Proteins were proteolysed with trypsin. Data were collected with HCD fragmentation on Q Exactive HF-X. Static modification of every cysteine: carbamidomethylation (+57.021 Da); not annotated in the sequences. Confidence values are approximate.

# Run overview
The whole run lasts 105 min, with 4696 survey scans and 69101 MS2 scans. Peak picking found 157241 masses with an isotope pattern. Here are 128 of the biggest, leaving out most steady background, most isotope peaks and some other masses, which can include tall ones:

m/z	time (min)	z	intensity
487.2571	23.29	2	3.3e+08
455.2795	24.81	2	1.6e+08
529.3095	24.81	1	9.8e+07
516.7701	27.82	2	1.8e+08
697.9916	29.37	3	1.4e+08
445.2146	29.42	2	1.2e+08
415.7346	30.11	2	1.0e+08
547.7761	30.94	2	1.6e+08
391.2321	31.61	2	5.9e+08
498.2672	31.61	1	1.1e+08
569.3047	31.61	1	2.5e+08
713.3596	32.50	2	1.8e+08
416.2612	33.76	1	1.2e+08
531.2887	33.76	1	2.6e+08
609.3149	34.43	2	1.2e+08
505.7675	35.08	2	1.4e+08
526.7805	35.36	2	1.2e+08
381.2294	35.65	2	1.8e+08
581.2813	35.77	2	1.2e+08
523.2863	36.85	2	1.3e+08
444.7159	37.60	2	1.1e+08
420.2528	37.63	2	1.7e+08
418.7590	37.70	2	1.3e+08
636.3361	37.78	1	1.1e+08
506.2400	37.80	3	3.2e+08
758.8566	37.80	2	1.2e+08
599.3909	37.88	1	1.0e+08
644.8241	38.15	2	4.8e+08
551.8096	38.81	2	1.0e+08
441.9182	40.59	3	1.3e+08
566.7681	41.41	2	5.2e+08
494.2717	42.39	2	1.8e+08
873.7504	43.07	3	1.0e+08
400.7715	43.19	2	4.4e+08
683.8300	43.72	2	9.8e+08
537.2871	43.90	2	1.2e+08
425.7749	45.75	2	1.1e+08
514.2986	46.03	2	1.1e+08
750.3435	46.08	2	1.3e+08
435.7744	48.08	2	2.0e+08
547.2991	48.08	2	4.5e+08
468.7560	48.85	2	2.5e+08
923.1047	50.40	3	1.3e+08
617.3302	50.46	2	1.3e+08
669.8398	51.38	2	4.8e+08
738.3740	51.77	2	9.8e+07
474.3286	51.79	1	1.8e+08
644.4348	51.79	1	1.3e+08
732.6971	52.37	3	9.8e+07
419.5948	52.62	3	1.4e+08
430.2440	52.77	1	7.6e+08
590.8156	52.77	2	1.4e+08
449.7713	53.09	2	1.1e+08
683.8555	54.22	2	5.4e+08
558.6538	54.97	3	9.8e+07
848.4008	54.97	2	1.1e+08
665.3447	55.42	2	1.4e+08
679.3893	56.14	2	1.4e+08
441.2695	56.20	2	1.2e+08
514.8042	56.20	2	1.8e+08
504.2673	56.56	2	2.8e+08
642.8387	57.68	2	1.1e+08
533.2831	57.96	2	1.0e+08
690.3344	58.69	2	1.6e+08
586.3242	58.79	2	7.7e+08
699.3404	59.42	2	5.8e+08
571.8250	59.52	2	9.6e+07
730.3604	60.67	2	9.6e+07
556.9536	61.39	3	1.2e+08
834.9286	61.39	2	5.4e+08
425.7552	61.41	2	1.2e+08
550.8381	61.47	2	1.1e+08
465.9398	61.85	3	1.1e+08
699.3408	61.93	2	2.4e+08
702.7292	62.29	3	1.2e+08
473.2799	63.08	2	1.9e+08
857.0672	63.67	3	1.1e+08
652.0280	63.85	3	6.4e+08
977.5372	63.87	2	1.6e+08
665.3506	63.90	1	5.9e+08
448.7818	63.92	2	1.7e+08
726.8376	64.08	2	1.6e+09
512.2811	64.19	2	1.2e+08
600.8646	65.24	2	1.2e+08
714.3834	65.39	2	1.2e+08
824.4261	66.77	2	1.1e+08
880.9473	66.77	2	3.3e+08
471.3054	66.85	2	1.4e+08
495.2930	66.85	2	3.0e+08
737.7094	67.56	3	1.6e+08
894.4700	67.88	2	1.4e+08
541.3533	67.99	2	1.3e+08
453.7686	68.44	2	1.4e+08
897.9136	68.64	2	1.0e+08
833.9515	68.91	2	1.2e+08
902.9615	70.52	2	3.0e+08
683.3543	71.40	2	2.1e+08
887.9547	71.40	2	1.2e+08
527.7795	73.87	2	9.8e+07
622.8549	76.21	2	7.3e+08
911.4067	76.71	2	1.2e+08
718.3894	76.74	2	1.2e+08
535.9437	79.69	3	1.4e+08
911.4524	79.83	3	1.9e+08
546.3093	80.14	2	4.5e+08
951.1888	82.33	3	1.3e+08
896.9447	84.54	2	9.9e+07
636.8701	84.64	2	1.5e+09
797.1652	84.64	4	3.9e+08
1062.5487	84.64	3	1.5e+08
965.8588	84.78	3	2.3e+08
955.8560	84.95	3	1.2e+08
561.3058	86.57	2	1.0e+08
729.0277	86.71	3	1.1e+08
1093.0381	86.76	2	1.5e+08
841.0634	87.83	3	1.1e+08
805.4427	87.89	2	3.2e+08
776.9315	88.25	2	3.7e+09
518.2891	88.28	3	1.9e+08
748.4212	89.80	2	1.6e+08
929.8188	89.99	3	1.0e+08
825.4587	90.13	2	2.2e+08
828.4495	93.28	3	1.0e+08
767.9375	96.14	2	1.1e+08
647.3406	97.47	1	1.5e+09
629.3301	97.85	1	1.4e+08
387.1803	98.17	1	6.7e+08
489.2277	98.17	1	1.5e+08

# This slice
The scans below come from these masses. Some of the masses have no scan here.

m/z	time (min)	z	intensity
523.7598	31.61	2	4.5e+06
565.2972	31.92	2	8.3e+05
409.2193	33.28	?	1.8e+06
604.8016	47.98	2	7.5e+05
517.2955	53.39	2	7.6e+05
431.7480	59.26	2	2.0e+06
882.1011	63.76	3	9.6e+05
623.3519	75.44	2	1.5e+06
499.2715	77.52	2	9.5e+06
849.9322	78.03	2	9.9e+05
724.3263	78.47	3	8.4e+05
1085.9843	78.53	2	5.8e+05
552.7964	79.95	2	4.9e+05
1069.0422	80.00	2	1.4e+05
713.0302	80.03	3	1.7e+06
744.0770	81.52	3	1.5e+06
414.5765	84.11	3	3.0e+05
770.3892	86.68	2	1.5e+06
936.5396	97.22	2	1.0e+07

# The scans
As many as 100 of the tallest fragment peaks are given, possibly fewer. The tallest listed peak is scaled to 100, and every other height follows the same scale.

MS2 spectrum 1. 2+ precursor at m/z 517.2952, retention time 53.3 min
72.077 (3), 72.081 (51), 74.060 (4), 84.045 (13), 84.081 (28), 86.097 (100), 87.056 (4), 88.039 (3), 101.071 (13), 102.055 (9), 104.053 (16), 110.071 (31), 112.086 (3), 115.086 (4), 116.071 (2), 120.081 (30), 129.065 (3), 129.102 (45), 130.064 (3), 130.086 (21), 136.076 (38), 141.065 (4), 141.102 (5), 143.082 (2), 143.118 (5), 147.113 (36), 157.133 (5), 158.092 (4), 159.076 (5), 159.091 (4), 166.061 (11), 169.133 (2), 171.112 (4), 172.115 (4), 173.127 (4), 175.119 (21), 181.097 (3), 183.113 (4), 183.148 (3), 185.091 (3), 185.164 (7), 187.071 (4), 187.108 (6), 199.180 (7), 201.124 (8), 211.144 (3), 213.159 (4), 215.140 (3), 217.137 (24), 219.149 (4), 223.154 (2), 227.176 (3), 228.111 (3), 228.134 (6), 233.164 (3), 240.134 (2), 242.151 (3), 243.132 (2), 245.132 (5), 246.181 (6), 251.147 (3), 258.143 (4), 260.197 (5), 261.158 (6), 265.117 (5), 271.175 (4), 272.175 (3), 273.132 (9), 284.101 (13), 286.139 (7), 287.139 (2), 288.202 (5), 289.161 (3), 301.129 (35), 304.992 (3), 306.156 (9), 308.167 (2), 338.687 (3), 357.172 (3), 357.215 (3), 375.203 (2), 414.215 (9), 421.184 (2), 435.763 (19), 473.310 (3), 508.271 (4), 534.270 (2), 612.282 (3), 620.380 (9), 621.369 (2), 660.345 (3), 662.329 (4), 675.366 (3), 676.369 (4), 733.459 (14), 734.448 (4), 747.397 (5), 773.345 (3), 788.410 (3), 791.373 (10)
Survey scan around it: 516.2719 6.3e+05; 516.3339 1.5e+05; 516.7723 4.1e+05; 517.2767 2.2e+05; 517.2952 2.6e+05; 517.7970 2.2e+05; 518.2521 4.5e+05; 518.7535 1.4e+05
Interpretation: YHLFVQVK (confidence 99%)
Identified fragments: 72.081 immonium V | 84.045 immonium Q-NH3 | 84.081 immonium K-NH3 | 86.097 immonium L/I | 101.071 immonium Q | 110.071 immonium H | 120.081 immonium F | 129.102 y1-H2O | 130.086 y1-NH3 | 136.076 immonium Y | 147.113 y1 | 228.134 VQ internal | 233.164 LF-CO internal | 246.181 y2 | 261.158 LF internal | 273.132 a2 | 301.129 b2 | 357.215 y3-NH3 | 375.203 FVQ internal | 414.215 b3 | 435.763 y7²⁺ | 473.310 y4 | 620.380 y5 | 660.345 b5 | 733.459 y6 | 788.410 b6
Another precursor seems to contribute: MLEQLDMR, 2+, precursor 518.25. Ions: 175.119 y1 | 245.132 b2 | 421.184 y3 | 534.270 y4 | 662.329 y5 | 791.373 y6

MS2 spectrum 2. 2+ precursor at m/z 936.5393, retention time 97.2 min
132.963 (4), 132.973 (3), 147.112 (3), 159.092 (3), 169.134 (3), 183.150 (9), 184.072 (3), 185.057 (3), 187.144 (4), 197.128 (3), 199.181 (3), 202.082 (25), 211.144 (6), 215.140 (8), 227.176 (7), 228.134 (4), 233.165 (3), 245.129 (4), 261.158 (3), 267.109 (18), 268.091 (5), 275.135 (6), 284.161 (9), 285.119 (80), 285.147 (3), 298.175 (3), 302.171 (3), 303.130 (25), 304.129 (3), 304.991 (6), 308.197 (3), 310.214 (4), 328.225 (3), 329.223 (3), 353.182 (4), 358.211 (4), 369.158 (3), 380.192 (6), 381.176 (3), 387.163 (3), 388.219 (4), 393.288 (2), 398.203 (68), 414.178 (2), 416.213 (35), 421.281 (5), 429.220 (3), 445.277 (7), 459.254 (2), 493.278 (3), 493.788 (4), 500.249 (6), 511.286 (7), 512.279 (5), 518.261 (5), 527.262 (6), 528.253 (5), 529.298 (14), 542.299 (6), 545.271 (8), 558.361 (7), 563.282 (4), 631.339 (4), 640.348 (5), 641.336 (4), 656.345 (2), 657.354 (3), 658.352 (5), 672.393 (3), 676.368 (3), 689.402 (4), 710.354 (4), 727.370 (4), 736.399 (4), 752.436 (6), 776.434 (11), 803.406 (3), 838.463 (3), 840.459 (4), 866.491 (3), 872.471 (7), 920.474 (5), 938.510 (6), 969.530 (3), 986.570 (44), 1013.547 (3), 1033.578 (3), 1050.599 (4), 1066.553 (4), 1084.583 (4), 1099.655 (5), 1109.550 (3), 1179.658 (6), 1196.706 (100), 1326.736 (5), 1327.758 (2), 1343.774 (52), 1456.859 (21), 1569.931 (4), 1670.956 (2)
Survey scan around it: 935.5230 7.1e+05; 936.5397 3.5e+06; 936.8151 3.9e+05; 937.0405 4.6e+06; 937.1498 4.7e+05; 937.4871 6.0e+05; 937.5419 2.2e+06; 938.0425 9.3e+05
Interpretation: NSTIIFPLPISMLNALK (confidence 99%)
Identified fragments: 147.112 y1 | 183.150 PL-CO internal | 184.072 b2-H2O | 185.057 b2-NH3 | 187.144 TI-CO internal | 197.128 TI-H2O internal | 199.181 II-CO internal | 202.082 b2 | 211.144 PL internal | 215.140 TI internal | 227.176 II internal | 228.134 LN internal | 233.165 IF-CO internal | 245.129 FP internal | 261.158 IF internal | 275.135 a3 | 284.161 STI-H2O internal | 285.119 b3-H2O | 298.175 PIS internal | 302.171 STI internal | 303.130 b3 | 308.197 PLP internal | 310.214 TII-H2O internal | 328.225 TII internal | 358.211 IFP internal | 388.219 a4 | 398.203 b4-H2O | 416.213 b4 | 421.281 PLPI internal | 429.220 PISM internal | 445.277 y4 | 493.788 y9²⁺ | 511.286 b5-H2O | 529.298 b5 | 542.299 PISML internal | 558.361 y5 | 656.345 PISMLN internal | 658.352 b6-H2O | 672.393 y12²⁺ | 676.368 b6 | 689.402 y6 | 776.434 y7 | 986.570 y9 | 1099.655 y10 | 1196.706 y11 | 1326.736 y12-NH3 | 1343.774 y12 | 1456.859 y13 | 1569.931 y14

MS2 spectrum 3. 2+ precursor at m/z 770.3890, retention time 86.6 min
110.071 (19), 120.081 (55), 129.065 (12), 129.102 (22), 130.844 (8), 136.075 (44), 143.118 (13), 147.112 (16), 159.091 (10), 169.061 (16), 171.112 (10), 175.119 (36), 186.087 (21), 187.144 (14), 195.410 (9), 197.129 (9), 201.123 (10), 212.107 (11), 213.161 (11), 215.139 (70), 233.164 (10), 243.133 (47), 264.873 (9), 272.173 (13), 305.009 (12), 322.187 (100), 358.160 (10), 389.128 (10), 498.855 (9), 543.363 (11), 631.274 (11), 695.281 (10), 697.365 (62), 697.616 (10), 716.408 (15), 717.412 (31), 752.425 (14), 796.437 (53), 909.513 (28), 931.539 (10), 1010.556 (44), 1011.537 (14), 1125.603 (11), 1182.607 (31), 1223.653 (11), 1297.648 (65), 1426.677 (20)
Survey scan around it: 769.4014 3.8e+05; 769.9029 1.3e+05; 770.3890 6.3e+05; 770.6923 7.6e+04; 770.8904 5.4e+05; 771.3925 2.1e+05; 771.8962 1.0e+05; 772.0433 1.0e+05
Interpretation: IQ(+0.98)DGDTLVFIDFR (confidence 99%)
Identified fragments: 120.081 immonium F | 175.119 y1 | 213.161 LV internal | 215.139 a2 | 243.133 b2 | 322.187 y2 | 358.160 b3 | 389.128 DGDT internal | 697.365 y5 | 796.437 y6 | 909.513 y7 | 1010.556 y8 | 1125.603 y9 | 1182.607 y10 | 1297.648 y11 | 1426.677 y12

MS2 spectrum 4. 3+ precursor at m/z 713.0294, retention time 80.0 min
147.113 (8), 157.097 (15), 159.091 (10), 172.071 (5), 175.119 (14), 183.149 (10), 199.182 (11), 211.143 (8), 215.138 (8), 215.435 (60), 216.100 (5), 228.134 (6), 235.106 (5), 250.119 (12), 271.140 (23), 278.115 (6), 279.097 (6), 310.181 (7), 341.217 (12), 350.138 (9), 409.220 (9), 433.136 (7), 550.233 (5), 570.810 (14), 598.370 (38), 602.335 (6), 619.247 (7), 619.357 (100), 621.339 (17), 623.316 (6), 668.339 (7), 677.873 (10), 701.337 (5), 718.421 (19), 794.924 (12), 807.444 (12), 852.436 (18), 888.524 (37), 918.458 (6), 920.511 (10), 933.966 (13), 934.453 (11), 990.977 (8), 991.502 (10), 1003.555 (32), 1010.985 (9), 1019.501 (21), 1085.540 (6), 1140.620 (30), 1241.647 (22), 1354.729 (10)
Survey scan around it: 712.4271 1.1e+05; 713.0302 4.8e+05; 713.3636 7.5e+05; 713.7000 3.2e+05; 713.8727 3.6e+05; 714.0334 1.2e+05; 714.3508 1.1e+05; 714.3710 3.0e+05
Interpretation: VGNYDYALTHDGLVPLSFR (confidence 99%)
Identified fragments: 157.097 b2 | 172.071 GN internal | 175.119 y1 | 183.149 PL-CO internal | 211.143 PL internal | 215.138 LT internal | 235.106 YA internal | 271.140 b3 | 279.097 YD internal | 310.181 y5²⁺ | 409.220 y3 | 570.810 y10²⁺ | 602.335 y5-NH3 | 619.357 y5 | 621.339 y11²⁺ | 677.873 y12²⁺ | 701.337 b13-H2O²⁺ | 718.421 y6 | 794.924 y14²⁺ | 852.436 y15²⁺ | 888.524 y8 | 933.966 y16²⁺ | 990.977 y17²⁺ | 1003.555 y9 | 1010.985 y18-NH3²⁺ | 1019.501 y18²⁺ | 1140.620 y10 | 1241.647 y11 | 1354.729 y12

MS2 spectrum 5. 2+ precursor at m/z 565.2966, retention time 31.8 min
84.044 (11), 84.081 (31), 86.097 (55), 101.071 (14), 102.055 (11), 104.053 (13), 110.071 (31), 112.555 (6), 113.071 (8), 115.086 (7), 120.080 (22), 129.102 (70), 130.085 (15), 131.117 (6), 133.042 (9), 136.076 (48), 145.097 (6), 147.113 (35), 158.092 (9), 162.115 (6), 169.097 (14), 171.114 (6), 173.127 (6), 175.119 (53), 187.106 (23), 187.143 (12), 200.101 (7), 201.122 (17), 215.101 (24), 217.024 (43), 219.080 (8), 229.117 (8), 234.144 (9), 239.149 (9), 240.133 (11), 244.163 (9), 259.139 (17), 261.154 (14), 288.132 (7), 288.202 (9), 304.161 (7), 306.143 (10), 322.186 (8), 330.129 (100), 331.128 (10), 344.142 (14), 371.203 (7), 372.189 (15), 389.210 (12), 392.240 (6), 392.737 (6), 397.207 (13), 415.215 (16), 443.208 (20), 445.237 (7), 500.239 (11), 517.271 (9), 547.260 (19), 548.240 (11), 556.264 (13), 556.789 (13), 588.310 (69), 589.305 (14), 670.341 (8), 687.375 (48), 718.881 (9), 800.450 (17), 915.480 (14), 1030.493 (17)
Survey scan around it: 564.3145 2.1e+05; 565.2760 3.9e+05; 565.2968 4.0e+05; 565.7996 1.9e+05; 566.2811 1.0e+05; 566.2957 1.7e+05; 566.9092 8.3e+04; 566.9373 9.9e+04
Interpretation: VDDLVAQQNK (confidence 99%)
Identified fragments: 84.044 immonium Q-NH3 | 84.081 immonium K-NH3 | 86.097 immonium L/I | 101.071 immonium Q | 129.102 y1-H2O | 130.085 y1-NH3 | 147.113 y1 | 171.114 VA internal | 187.106 a2 | 200.101 AQ internal | 201.122 DL-CO internal | 215.101 b2 | 229.117 DL internal | 261.154 y2 | 330.129 b3 | 344.142 DDL internal | 371.203 y3-H2O | 372.189 y3-NH3 | 389.210 y3 | 415.215 a4 | 443.208 b4 | 500.239 y4-NH3 | 517.271 y4 | 556.789 prec-NH3²⁺ | 588.310 y5 | 670.341 y6-NH3 | 687.375 y6 | 800.450 y7 | 915.480 y8 | 1030.493 y9

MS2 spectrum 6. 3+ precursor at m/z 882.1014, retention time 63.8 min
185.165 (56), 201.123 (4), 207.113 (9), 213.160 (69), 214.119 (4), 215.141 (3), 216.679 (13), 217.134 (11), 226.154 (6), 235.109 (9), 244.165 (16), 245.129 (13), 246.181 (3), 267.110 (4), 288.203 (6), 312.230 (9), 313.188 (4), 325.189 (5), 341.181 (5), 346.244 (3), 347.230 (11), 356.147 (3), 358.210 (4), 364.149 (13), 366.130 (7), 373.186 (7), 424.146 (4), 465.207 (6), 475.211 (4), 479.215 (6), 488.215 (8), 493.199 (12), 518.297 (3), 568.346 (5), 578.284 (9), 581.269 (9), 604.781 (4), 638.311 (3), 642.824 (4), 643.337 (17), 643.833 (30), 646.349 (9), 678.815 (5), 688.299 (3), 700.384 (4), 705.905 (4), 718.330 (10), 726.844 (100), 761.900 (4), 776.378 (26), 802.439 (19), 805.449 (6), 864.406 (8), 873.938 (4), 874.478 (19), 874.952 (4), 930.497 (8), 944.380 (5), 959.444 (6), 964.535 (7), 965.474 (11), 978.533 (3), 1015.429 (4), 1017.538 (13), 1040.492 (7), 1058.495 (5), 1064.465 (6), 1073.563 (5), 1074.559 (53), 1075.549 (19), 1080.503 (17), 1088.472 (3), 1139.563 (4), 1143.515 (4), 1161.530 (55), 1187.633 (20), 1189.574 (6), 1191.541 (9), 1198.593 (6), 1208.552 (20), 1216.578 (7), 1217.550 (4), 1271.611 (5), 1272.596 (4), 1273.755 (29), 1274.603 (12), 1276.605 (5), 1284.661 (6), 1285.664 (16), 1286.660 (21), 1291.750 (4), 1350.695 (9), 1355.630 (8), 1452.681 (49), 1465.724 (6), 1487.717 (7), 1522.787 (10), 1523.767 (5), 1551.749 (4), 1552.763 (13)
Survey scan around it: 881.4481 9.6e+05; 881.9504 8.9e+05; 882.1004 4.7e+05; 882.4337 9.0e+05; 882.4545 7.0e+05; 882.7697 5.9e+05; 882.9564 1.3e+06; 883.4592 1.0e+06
Interpretation: none found

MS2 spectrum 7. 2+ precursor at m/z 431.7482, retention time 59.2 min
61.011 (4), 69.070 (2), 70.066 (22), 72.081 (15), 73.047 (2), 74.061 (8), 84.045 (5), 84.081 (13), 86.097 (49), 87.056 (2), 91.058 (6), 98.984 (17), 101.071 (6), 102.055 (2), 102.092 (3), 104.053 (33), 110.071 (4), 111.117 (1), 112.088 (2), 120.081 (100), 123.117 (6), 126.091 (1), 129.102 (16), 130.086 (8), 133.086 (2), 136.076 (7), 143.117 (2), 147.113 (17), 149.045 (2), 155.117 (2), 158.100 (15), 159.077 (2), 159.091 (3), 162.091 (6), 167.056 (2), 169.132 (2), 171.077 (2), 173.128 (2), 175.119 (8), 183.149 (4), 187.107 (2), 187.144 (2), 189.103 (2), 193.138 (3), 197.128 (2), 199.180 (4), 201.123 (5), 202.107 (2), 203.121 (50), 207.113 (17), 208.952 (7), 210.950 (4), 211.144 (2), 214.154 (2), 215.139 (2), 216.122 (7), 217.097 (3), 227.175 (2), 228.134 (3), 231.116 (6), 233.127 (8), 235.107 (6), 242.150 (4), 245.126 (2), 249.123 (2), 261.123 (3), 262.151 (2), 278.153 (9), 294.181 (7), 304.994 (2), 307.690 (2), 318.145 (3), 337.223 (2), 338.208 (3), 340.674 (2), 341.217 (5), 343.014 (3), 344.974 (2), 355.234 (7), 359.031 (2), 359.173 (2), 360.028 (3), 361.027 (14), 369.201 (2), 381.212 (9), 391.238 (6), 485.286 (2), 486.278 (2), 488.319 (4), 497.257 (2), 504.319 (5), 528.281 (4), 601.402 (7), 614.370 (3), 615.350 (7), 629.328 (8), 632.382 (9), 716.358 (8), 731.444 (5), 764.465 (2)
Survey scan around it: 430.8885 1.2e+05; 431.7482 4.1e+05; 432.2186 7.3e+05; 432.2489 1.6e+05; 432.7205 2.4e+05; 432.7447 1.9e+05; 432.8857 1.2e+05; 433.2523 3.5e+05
Interpretation: MVQLLMK (confidence 99%)
Identified fragments: 72.081 immonium V | 84.045 immonium Q-NH3 | 84.081 immonium K-NH3 | 86.097 immonium L/I | 101.071 immonium Q | 104.053 immonium M | 129.102 y1-H2O | 130.086 y1-NH3 | 147.113 y1 | 203.121 a2 | 231.116 b2 | 261.123 y2-NH3 | 278.153 y2 | 341.217 VQL internal | 355.234 QLL internal | 359.173 b3 | 391.238 y3 | 504.319 y4 | 615.350 y5-NH3 | 632.382 y5 | 731.444 y6

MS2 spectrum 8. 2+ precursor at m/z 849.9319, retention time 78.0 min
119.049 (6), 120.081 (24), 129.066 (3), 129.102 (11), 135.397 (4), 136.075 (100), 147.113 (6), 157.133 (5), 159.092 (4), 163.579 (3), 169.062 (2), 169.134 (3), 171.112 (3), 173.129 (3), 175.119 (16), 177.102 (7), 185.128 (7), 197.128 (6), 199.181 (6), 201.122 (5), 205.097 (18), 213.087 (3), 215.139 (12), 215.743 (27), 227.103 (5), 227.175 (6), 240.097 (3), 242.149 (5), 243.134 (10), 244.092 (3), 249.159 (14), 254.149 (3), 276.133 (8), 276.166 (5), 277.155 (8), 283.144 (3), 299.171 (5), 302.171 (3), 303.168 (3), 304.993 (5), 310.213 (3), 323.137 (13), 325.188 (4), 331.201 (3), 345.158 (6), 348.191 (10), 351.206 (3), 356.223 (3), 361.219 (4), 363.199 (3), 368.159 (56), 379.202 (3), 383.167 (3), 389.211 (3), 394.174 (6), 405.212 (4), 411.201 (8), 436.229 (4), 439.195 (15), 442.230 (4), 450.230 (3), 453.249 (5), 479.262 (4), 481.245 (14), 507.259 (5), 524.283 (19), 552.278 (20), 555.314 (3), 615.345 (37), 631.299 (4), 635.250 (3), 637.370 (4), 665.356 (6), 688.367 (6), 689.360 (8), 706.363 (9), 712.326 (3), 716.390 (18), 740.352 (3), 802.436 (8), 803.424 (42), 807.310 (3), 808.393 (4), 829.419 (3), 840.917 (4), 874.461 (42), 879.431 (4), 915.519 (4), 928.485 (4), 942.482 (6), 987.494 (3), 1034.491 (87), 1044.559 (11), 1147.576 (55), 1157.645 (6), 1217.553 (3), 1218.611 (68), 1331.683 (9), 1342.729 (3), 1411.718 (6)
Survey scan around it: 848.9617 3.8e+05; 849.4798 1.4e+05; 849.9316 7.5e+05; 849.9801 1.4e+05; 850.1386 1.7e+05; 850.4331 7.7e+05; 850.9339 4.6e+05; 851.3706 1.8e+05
Interpretation: GFYIALCASTPQ(+0.98)ITR (confidence 95%)
Identified fragments: 120.081 immonium F | 136.075 immonium Y | 157.133 IA-CO internal | 175.119 y1 | 177.102 a2 | 185.128 IA internal | 197.128 IT-H2O internal | 205.097 b2 | 215.139 IT internal | 227.103 PQ(+0.98) internal | 243.134 Q(+0.98)I internal | 249.159 YI-CO internal | 276.166 y2 | 277.155 YI internal | 345.158 ALC internal | 348.191 YIA internal | 368.159 b3 | 453.249 a4 | 481.245 b4 | 524.283 a5 | 552.278 b5 | 615.345 y5 | 716.390 y6 | 803.424 y7 | 840.917 prec-H2O²⁺ | 874.461 y8 | 1034.491 y9 | 1147.576 y10 | 1218.611 y11 | 1331.683 y12

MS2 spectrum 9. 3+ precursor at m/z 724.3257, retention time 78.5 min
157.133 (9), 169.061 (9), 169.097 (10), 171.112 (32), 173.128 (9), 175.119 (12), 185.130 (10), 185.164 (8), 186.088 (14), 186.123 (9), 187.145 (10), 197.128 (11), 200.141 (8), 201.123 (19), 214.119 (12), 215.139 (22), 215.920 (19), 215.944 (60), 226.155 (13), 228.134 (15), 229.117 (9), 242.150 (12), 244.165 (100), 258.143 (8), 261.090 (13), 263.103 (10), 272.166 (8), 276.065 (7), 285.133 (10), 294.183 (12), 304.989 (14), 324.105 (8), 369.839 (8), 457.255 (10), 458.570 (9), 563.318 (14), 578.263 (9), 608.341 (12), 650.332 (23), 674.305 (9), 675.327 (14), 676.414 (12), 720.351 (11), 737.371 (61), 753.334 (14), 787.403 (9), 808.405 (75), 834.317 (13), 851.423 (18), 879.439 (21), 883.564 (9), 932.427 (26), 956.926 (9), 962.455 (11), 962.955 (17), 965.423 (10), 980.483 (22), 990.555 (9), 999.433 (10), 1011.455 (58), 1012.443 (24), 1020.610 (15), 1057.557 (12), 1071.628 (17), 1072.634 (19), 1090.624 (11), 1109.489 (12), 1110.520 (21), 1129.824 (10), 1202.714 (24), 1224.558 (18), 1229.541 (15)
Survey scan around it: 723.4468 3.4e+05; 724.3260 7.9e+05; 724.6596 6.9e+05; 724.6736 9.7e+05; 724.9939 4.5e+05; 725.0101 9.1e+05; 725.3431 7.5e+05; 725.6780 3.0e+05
Interpretation: GQCDMELINVCNENSLFK (confidence 99%)
Identified fragments: 169.061 b2-NH3 | 186.088 b2 | 294.183 y2 | 608.341 y5 | 720.351 y6-NH3 | 737.371 y6 | 834.317 b7 | 851.423 y7 | 1011.455 y8 | 1110.520 y9 | 1224.558 y10

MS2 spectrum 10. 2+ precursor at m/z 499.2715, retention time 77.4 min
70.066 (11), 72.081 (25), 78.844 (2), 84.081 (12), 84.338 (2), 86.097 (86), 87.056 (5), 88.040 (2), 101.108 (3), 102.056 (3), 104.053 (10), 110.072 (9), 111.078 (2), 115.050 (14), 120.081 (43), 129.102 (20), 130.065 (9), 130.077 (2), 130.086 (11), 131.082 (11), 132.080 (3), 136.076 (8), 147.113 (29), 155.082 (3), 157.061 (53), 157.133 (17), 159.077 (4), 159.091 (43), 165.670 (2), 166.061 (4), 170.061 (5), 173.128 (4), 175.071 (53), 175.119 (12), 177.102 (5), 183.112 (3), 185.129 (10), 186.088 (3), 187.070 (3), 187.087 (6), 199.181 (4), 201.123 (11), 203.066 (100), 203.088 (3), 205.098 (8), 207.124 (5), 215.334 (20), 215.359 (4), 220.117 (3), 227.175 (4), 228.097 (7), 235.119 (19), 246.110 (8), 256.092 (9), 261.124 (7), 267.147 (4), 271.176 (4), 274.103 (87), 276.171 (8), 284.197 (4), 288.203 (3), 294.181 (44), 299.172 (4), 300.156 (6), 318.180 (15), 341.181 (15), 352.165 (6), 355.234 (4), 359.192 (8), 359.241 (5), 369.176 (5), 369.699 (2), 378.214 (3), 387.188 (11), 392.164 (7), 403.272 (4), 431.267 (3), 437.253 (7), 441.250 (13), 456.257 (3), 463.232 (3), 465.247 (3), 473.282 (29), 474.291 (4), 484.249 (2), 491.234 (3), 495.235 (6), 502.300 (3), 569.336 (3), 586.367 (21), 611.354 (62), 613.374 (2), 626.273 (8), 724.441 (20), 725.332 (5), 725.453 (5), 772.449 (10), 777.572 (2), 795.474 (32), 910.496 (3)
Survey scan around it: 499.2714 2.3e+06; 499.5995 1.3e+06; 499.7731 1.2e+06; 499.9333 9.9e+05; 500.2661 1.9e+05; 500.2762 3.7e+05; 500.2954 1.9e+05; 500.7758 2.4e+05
Interpretation: SDALIGFFK (confidence 99%)
Identified fragments: 84.081 immonium K-NH3 | 86.097 immonium L/I | 88.040 immonium D | 101.108 immonium K | 120.081 immonium F | 129.102 y1-H2O | 130.086 y1-NH3 | 147.113 y1 | 157.133 AL-CO internal | 159.077 DA-CO internal | 175.071 a2 | 177.102 GF-CO internal | 185.129 AL internal | 187.070 DA internal | 199.181 LI-CO internal | 203.066 b2 | 205.098 GF internal | 227.175 LI internal | 246.110 a3 | 256.092 b3-H2O | 274.103 b3 | 276.171 y2-H2O | 284.197 LIG internal | 294.181 y2 | 300.156 DAL internal | 318.180 IGF internal | 352.165 GFF internal | 355.234 ALIG internal | 359.192 a4 | 369.176 b4-H2O | 387.188 b4 | 431.267 LIGF internal | 441.250 y3 | 465.247 IGFF internal | 611.354 y5 | 724.441 y6 | 795.474 y7 | 910.496 y8

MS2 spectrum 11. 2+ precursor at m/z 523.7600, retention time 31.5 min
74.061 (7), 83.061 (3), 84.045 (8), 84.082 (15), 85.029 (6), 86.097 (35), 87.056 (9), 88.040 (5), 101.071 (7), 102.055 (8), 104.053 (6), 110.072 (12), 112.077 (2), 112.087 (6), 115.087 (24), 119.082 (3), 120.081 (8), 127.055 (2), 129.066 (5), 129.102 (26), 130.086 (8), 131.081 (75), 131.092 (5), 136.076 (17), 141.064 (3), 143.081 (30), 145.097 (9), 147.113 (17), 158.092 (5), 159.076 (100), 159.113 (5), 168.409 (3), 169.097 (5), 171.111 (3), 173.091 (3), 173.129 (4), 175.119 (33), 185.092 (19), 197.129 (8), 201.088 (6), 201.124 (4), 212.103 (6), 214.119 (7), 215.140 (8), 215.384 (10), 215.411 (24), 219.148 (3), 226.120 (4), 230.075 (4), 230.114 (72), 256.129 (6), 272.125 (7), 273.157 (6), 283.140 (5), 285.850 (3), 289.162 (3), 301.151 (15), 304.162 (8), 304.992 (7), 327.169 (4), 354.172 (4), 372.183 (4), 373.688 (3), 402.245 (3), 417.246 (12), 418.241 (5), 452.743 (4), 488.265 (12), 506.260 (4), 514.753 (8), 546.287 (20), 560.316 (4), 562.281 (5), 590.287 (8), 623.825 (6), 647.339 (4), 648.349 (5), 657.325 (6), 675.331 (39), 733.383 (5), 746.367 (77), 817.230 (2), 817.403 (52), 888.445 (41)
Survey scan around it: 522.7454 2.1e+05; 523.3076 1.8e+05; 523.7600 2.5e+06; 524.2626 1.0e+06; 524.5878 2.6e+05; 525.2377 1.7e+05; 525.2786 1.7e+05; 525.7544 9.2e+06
Interpretation: SAAAAEELER (confidence 99%)
Identified fragments: 84.045 immonium E-H2O | 86.097 immonium L/I | 102.055 immonium E | 112.087 immonium R-NH3 | 115.087 AA-CO internal | 131.081 a2 | 141.064 b2-H2O | 143.081 AA internal | 158.092 y1-NH3 | 159.076 b2 | 173.091 AE-CO internal | 175.119 y1 | 201.088 AE internal | 212.103 b3-H2O | 214.119 AAA internal | 230.114 b3 | 272.125 AAE internal | 273.157 a4 | 283.140 b4-H2O | 301.151 b4 | 304.162 y2 | 373.688 y6²⁺ | 417.246 y3 | 514.753 prec-H2O²⁺ | 546.287 y4 | 657.325 y5-H2O | 675.331 y5 | 746.367 y6 | 817.403 y7 | 888.445 y8

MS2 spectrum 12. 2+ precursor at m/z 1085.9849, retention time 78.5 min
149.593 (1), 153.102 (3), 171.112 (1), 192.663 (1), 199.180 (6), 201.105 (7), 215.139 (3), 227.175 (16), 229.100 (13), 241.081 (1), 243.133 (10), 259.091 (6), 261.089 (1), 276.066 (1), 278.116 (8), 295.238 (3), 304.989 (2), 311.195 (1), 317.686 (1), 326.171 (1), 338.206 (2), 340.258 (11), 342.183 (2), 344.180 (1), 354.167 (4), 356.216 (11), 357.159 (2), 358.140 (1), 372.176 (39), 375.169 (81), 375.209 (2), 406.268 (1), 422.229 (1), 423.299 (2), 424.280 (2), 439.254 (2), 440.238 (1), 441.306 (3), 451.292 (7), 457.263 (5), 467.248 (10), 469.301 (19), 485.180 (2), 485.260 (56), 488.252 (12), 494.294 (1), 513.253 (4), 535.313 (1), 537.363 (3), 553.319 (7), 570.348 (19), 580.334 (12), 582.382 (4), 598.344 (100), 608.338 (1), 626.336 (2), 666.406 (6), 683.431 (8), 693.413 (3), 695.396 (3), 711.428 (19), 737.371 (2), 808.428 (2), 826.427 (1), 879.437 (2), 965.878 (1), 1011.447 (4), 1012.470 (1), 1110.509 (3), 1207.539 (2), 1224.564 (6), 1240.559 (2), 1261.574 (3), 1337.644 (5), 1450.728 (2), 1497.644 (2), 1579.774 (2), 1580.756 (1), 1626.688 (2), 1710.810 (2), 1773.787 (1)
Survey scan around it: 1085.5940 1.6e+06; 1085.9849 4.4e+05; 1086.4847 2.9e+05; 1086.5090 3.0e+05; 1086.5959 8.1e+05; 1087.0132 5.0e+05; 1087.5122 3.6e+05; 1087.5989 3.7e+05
Same neutral mass as scan 9, at another charge and at about the same time. Shared peaks include that scan's y5, y6, y8, y9 and y10.
Interpretation: GQCDMELINVCNENSLFK (confidence 90%)
Identified fragments: 494.294 y4 | 608.338 y5 | 737.371 y6 | 1011.447 y8 | 1110.509 y9 | 1207.539 y10-NH3 | 1224.564 y10 | 1337.644 y11 | 1450.728 y12 | 1579.774 y13 | 1710.810 y14

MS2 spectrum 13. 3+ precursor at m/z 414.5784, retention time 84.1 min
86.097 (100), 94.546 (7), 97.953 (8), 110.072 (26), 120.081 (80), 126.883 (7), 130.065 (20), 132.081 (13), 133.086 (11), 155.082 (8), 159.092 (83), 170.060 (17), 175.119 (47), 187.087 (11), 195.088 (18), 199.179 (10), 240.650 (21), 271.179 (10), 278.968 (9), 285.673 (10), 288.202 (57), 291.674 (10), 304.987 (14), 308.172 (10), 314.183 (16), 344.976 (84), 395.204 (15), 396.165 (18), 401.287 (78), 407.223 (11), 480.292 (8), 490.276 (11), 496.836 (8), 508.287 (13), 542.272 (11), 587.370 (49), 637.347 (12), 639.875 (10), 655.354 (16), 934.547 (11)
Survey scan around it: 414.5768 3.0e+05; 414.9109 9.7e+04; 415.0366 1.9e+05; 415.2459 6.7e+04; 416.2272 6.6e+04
Interpretation: IGHSLFWLLR (confidence 99%)
Identified fragments: 86.097 immonium L/I | 110.072 immonium H | 120.081 immonium F | 159.092 immonium W | 175.119 y1 | 195.088 GH internal | 271.179 y2-NH3 | 285.673 y4-NH3²⁺ | 288.202 y2 | 308.172 b3 | 395.204 b4 | 401.287 y3 | 480.292 a5 | 490.276 b5-H2O | 508.287 b5 | 587.370 y4 | 637.347 b6-H2O | 655.354 b6 | 934.547 y7

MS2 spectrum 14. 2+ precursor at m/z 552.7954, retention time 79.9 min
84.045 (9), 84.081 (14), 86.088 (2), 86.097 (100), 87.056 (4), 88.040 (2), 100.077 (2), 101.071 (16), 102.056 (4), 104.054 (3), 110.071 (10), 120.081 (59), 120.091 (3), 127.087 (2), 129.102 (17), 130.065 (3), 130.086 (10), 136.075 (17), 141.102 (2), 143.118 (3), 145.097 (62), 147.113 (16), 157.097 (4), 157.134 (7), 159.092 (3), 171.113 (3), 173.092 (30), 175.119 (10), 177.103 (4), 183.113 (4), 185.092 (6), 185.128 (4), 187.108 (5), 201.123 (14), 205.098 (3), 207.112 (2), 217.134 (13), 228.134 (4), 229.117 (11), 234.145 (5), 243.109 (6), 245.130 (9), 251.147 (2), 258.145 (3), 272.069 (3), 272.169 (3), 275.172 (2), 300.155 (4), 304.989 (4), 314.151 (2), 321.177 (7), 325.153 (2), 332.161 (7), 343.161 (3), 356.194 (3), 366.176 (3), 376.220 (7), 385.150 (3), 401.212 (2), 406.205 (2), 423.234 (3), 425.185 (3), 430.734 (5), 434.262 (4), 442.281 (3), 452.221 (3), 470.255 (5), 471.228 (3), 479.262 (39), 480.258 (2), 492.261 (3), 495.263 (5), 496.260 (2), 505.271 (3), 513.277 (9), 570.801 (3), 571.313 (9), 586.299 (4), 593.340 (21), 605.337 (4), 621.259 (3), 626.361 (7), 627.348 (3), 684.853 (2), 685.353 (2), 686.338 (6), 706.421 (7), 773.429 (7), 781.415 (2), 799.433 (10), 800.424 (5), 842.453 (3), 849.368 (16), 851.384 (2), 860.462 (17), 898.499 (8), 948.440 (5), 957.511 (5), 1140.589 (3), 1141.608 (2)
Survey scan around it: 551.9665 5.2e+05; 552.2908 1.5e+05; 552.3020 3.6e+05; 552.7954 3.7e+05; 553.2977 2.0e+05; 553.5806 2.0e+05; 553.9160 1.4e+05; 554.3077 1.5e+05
Interpretation: FPSFIHTQK (confidence 99%)
Identified fragments: 84.045 immonium Q-NH3 | 84.081 immonium K-NH3 | 86.097 immonium L/I | 101.071 immonium Q | 110.071 immonium H | 120.081 immonium F | 129.102 y1-H2O | 130.086 y1-NH3 | 147.113 y1 | 157.097 PS-CO internal | 185.092 PS internal | 217.134 a2 | 245.130 b2 | 258.145 y2-NH3 | 275.172 y2 | 314.151 b3-H2O | 332.161 b3 | 376.220 y3 | 430.734 y7²⁺ | 470.255 y8-H2O²⁺ | 471.228 b8-NH3²⁺ | 479.262 y8²⁺ | 480.258 IHTQ internal | 495.263 y4-H2O | 513.277 y4 | 626.361 y5 | 773.429 y6 | 842.453 y7-H2O | 860.462 y7 | 957.511 y8

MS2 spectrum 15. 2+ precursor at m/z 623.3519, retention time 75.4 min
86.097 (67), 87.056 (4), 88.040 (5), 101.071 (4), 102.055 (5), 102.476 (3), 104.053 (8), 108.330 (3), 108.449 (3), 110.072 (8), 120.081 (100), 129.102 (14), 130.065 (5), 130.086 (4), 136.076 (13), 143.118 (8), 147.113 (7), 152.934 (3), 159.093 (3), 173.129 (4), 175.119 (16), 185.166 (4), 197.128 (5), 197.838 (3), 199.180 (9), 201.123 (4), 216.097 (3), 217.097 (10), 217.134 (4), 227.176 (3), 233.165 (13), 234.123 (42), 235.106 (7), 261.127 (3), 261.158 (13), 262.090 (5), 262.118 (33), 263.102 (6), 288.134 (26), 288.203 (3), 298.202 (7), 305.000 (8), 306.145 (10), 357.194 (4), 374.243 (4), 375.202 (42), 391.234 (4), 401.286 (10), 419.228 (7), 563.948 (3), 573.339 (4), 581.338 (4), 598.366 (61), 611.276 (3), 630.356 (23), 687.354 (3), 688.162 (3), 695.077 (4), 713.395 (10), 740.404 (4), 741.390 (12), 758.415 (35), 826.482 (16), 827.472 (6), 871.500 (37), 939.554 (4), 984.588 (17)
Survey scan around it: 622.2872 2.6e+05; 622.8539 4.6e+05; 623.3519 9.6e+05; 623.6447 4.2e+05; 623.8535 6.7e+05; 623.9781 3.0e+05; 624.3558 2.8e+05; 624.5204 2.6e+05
Interpretation: NFLIQGGDILR (confidence 99%)
Identified fragments: 86.097 immonium L/I | 87.056 a1 | 88.040 immonium D | 101.071 immonium Q | 120.081 immonium F | 175.119 y1 | 199.180 LI-CO internal | 227.176 LI internal | 233.165 FL-CO internal | 234.123 a2 | 261.158 FL internal | 262.118 b2 | 288.203 y2 | 357.194 b3-H2O | 374.243 FLI internal | 375.202 b3 | 401.286 y3 | 573.339 y5 | 630.356 y6 | 740.404 y7-H2O | 741.390 y7-NH3 | 758.415 y7 | 871.500 y8 | 984.588 y9

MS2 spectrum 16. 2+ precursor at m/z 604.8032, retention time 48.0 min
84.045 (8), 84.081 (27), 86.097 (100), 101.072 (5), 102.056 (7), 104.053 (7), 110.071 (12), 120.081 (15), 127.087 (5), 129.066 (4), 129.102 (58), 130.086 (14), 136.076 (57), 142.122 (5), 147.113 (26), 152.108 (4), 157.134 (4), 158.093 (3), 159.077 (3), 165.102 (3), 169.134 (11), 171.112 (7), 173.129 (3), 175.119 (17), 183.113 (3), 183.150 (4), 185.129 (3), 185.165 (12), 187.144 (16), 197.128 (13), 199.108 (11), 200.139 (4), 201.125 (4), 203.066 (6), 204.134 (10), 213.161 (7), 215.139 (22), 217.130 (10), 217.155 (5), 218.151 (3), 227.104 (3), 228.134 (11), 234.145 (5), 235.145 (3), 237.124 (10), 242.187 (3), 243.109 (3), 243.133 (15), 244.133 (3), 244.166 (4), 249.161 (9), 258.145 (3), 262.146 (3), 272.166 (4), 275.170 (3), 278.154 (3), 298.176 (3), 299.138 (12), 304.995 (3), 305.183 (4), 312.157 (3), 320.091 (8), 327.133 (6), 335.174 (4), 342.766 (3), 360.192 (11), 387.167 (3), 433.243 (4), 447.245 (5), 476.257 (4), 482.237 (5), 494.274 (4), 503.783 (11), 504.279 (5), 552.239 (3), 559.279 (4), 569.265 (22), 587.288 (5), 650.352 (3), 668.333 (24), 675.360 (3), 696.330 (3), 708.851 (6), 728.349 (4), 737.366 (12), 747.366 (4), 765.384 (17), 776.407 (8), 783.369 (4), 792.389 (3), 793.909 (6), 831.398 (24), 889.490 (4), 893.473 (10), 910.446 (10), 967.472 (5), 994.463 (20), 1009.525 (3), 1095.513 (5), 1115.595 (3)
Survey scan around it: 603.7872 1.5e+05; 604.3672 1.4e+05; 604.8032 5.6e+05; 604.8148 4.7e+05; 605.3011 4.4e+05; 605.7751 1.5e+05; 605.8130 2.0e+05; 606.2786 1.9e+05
Interpretation: LTYYVSSGYR (confidence 98%)
Identified fragments: 86.097 immonium L/I | 136.076 immonium Y | 158.093 y1-NH3 | 175.119 y1 | 187.144 a2 | 197.128 b2-H2O | 215.139 b2 | 360.192 b3-H2O | 482.237 y4 | 552.239 y5-NH3 | 569.265 y5 | 668.333 y6 | 831.398 y7 | 994.463 y8 | 1095.513 y9

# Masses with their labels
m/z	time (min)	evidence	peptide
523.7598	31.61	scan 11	SAAAAEELER
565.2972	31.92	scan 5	VDDLVAQQNK
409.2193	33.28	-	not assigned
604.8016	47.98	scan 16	LTYYVSSGYR
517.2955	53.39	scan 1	YHLFVQVK
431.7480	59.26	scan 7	MVQLLMK
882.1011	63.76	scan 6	not assigned
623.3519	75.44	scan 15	NFLIQGGDILR
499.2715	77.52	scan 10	SDALIGFFK
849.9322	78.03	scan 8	GFYIALCASTPQ(+0.98)ITR
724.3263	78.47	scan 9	GQCDMELINVCNENSLFK
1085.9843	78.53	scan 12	GQCDMELINVCNENSLFK
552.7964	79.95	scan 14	FPSFIHTQK
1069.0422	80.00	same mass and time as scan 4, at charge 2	VGNYDYALTHDGLVPLSFR
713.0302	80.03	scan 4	VGNYDYALTHDGLVPLSFR
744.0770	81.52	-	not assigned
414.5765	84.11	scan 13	IGHSLFWLLR
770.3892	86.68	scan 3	IQ(+0.98)DGDTLVFIDFR
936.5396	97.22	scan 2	NSTIIFPLPISMLNALK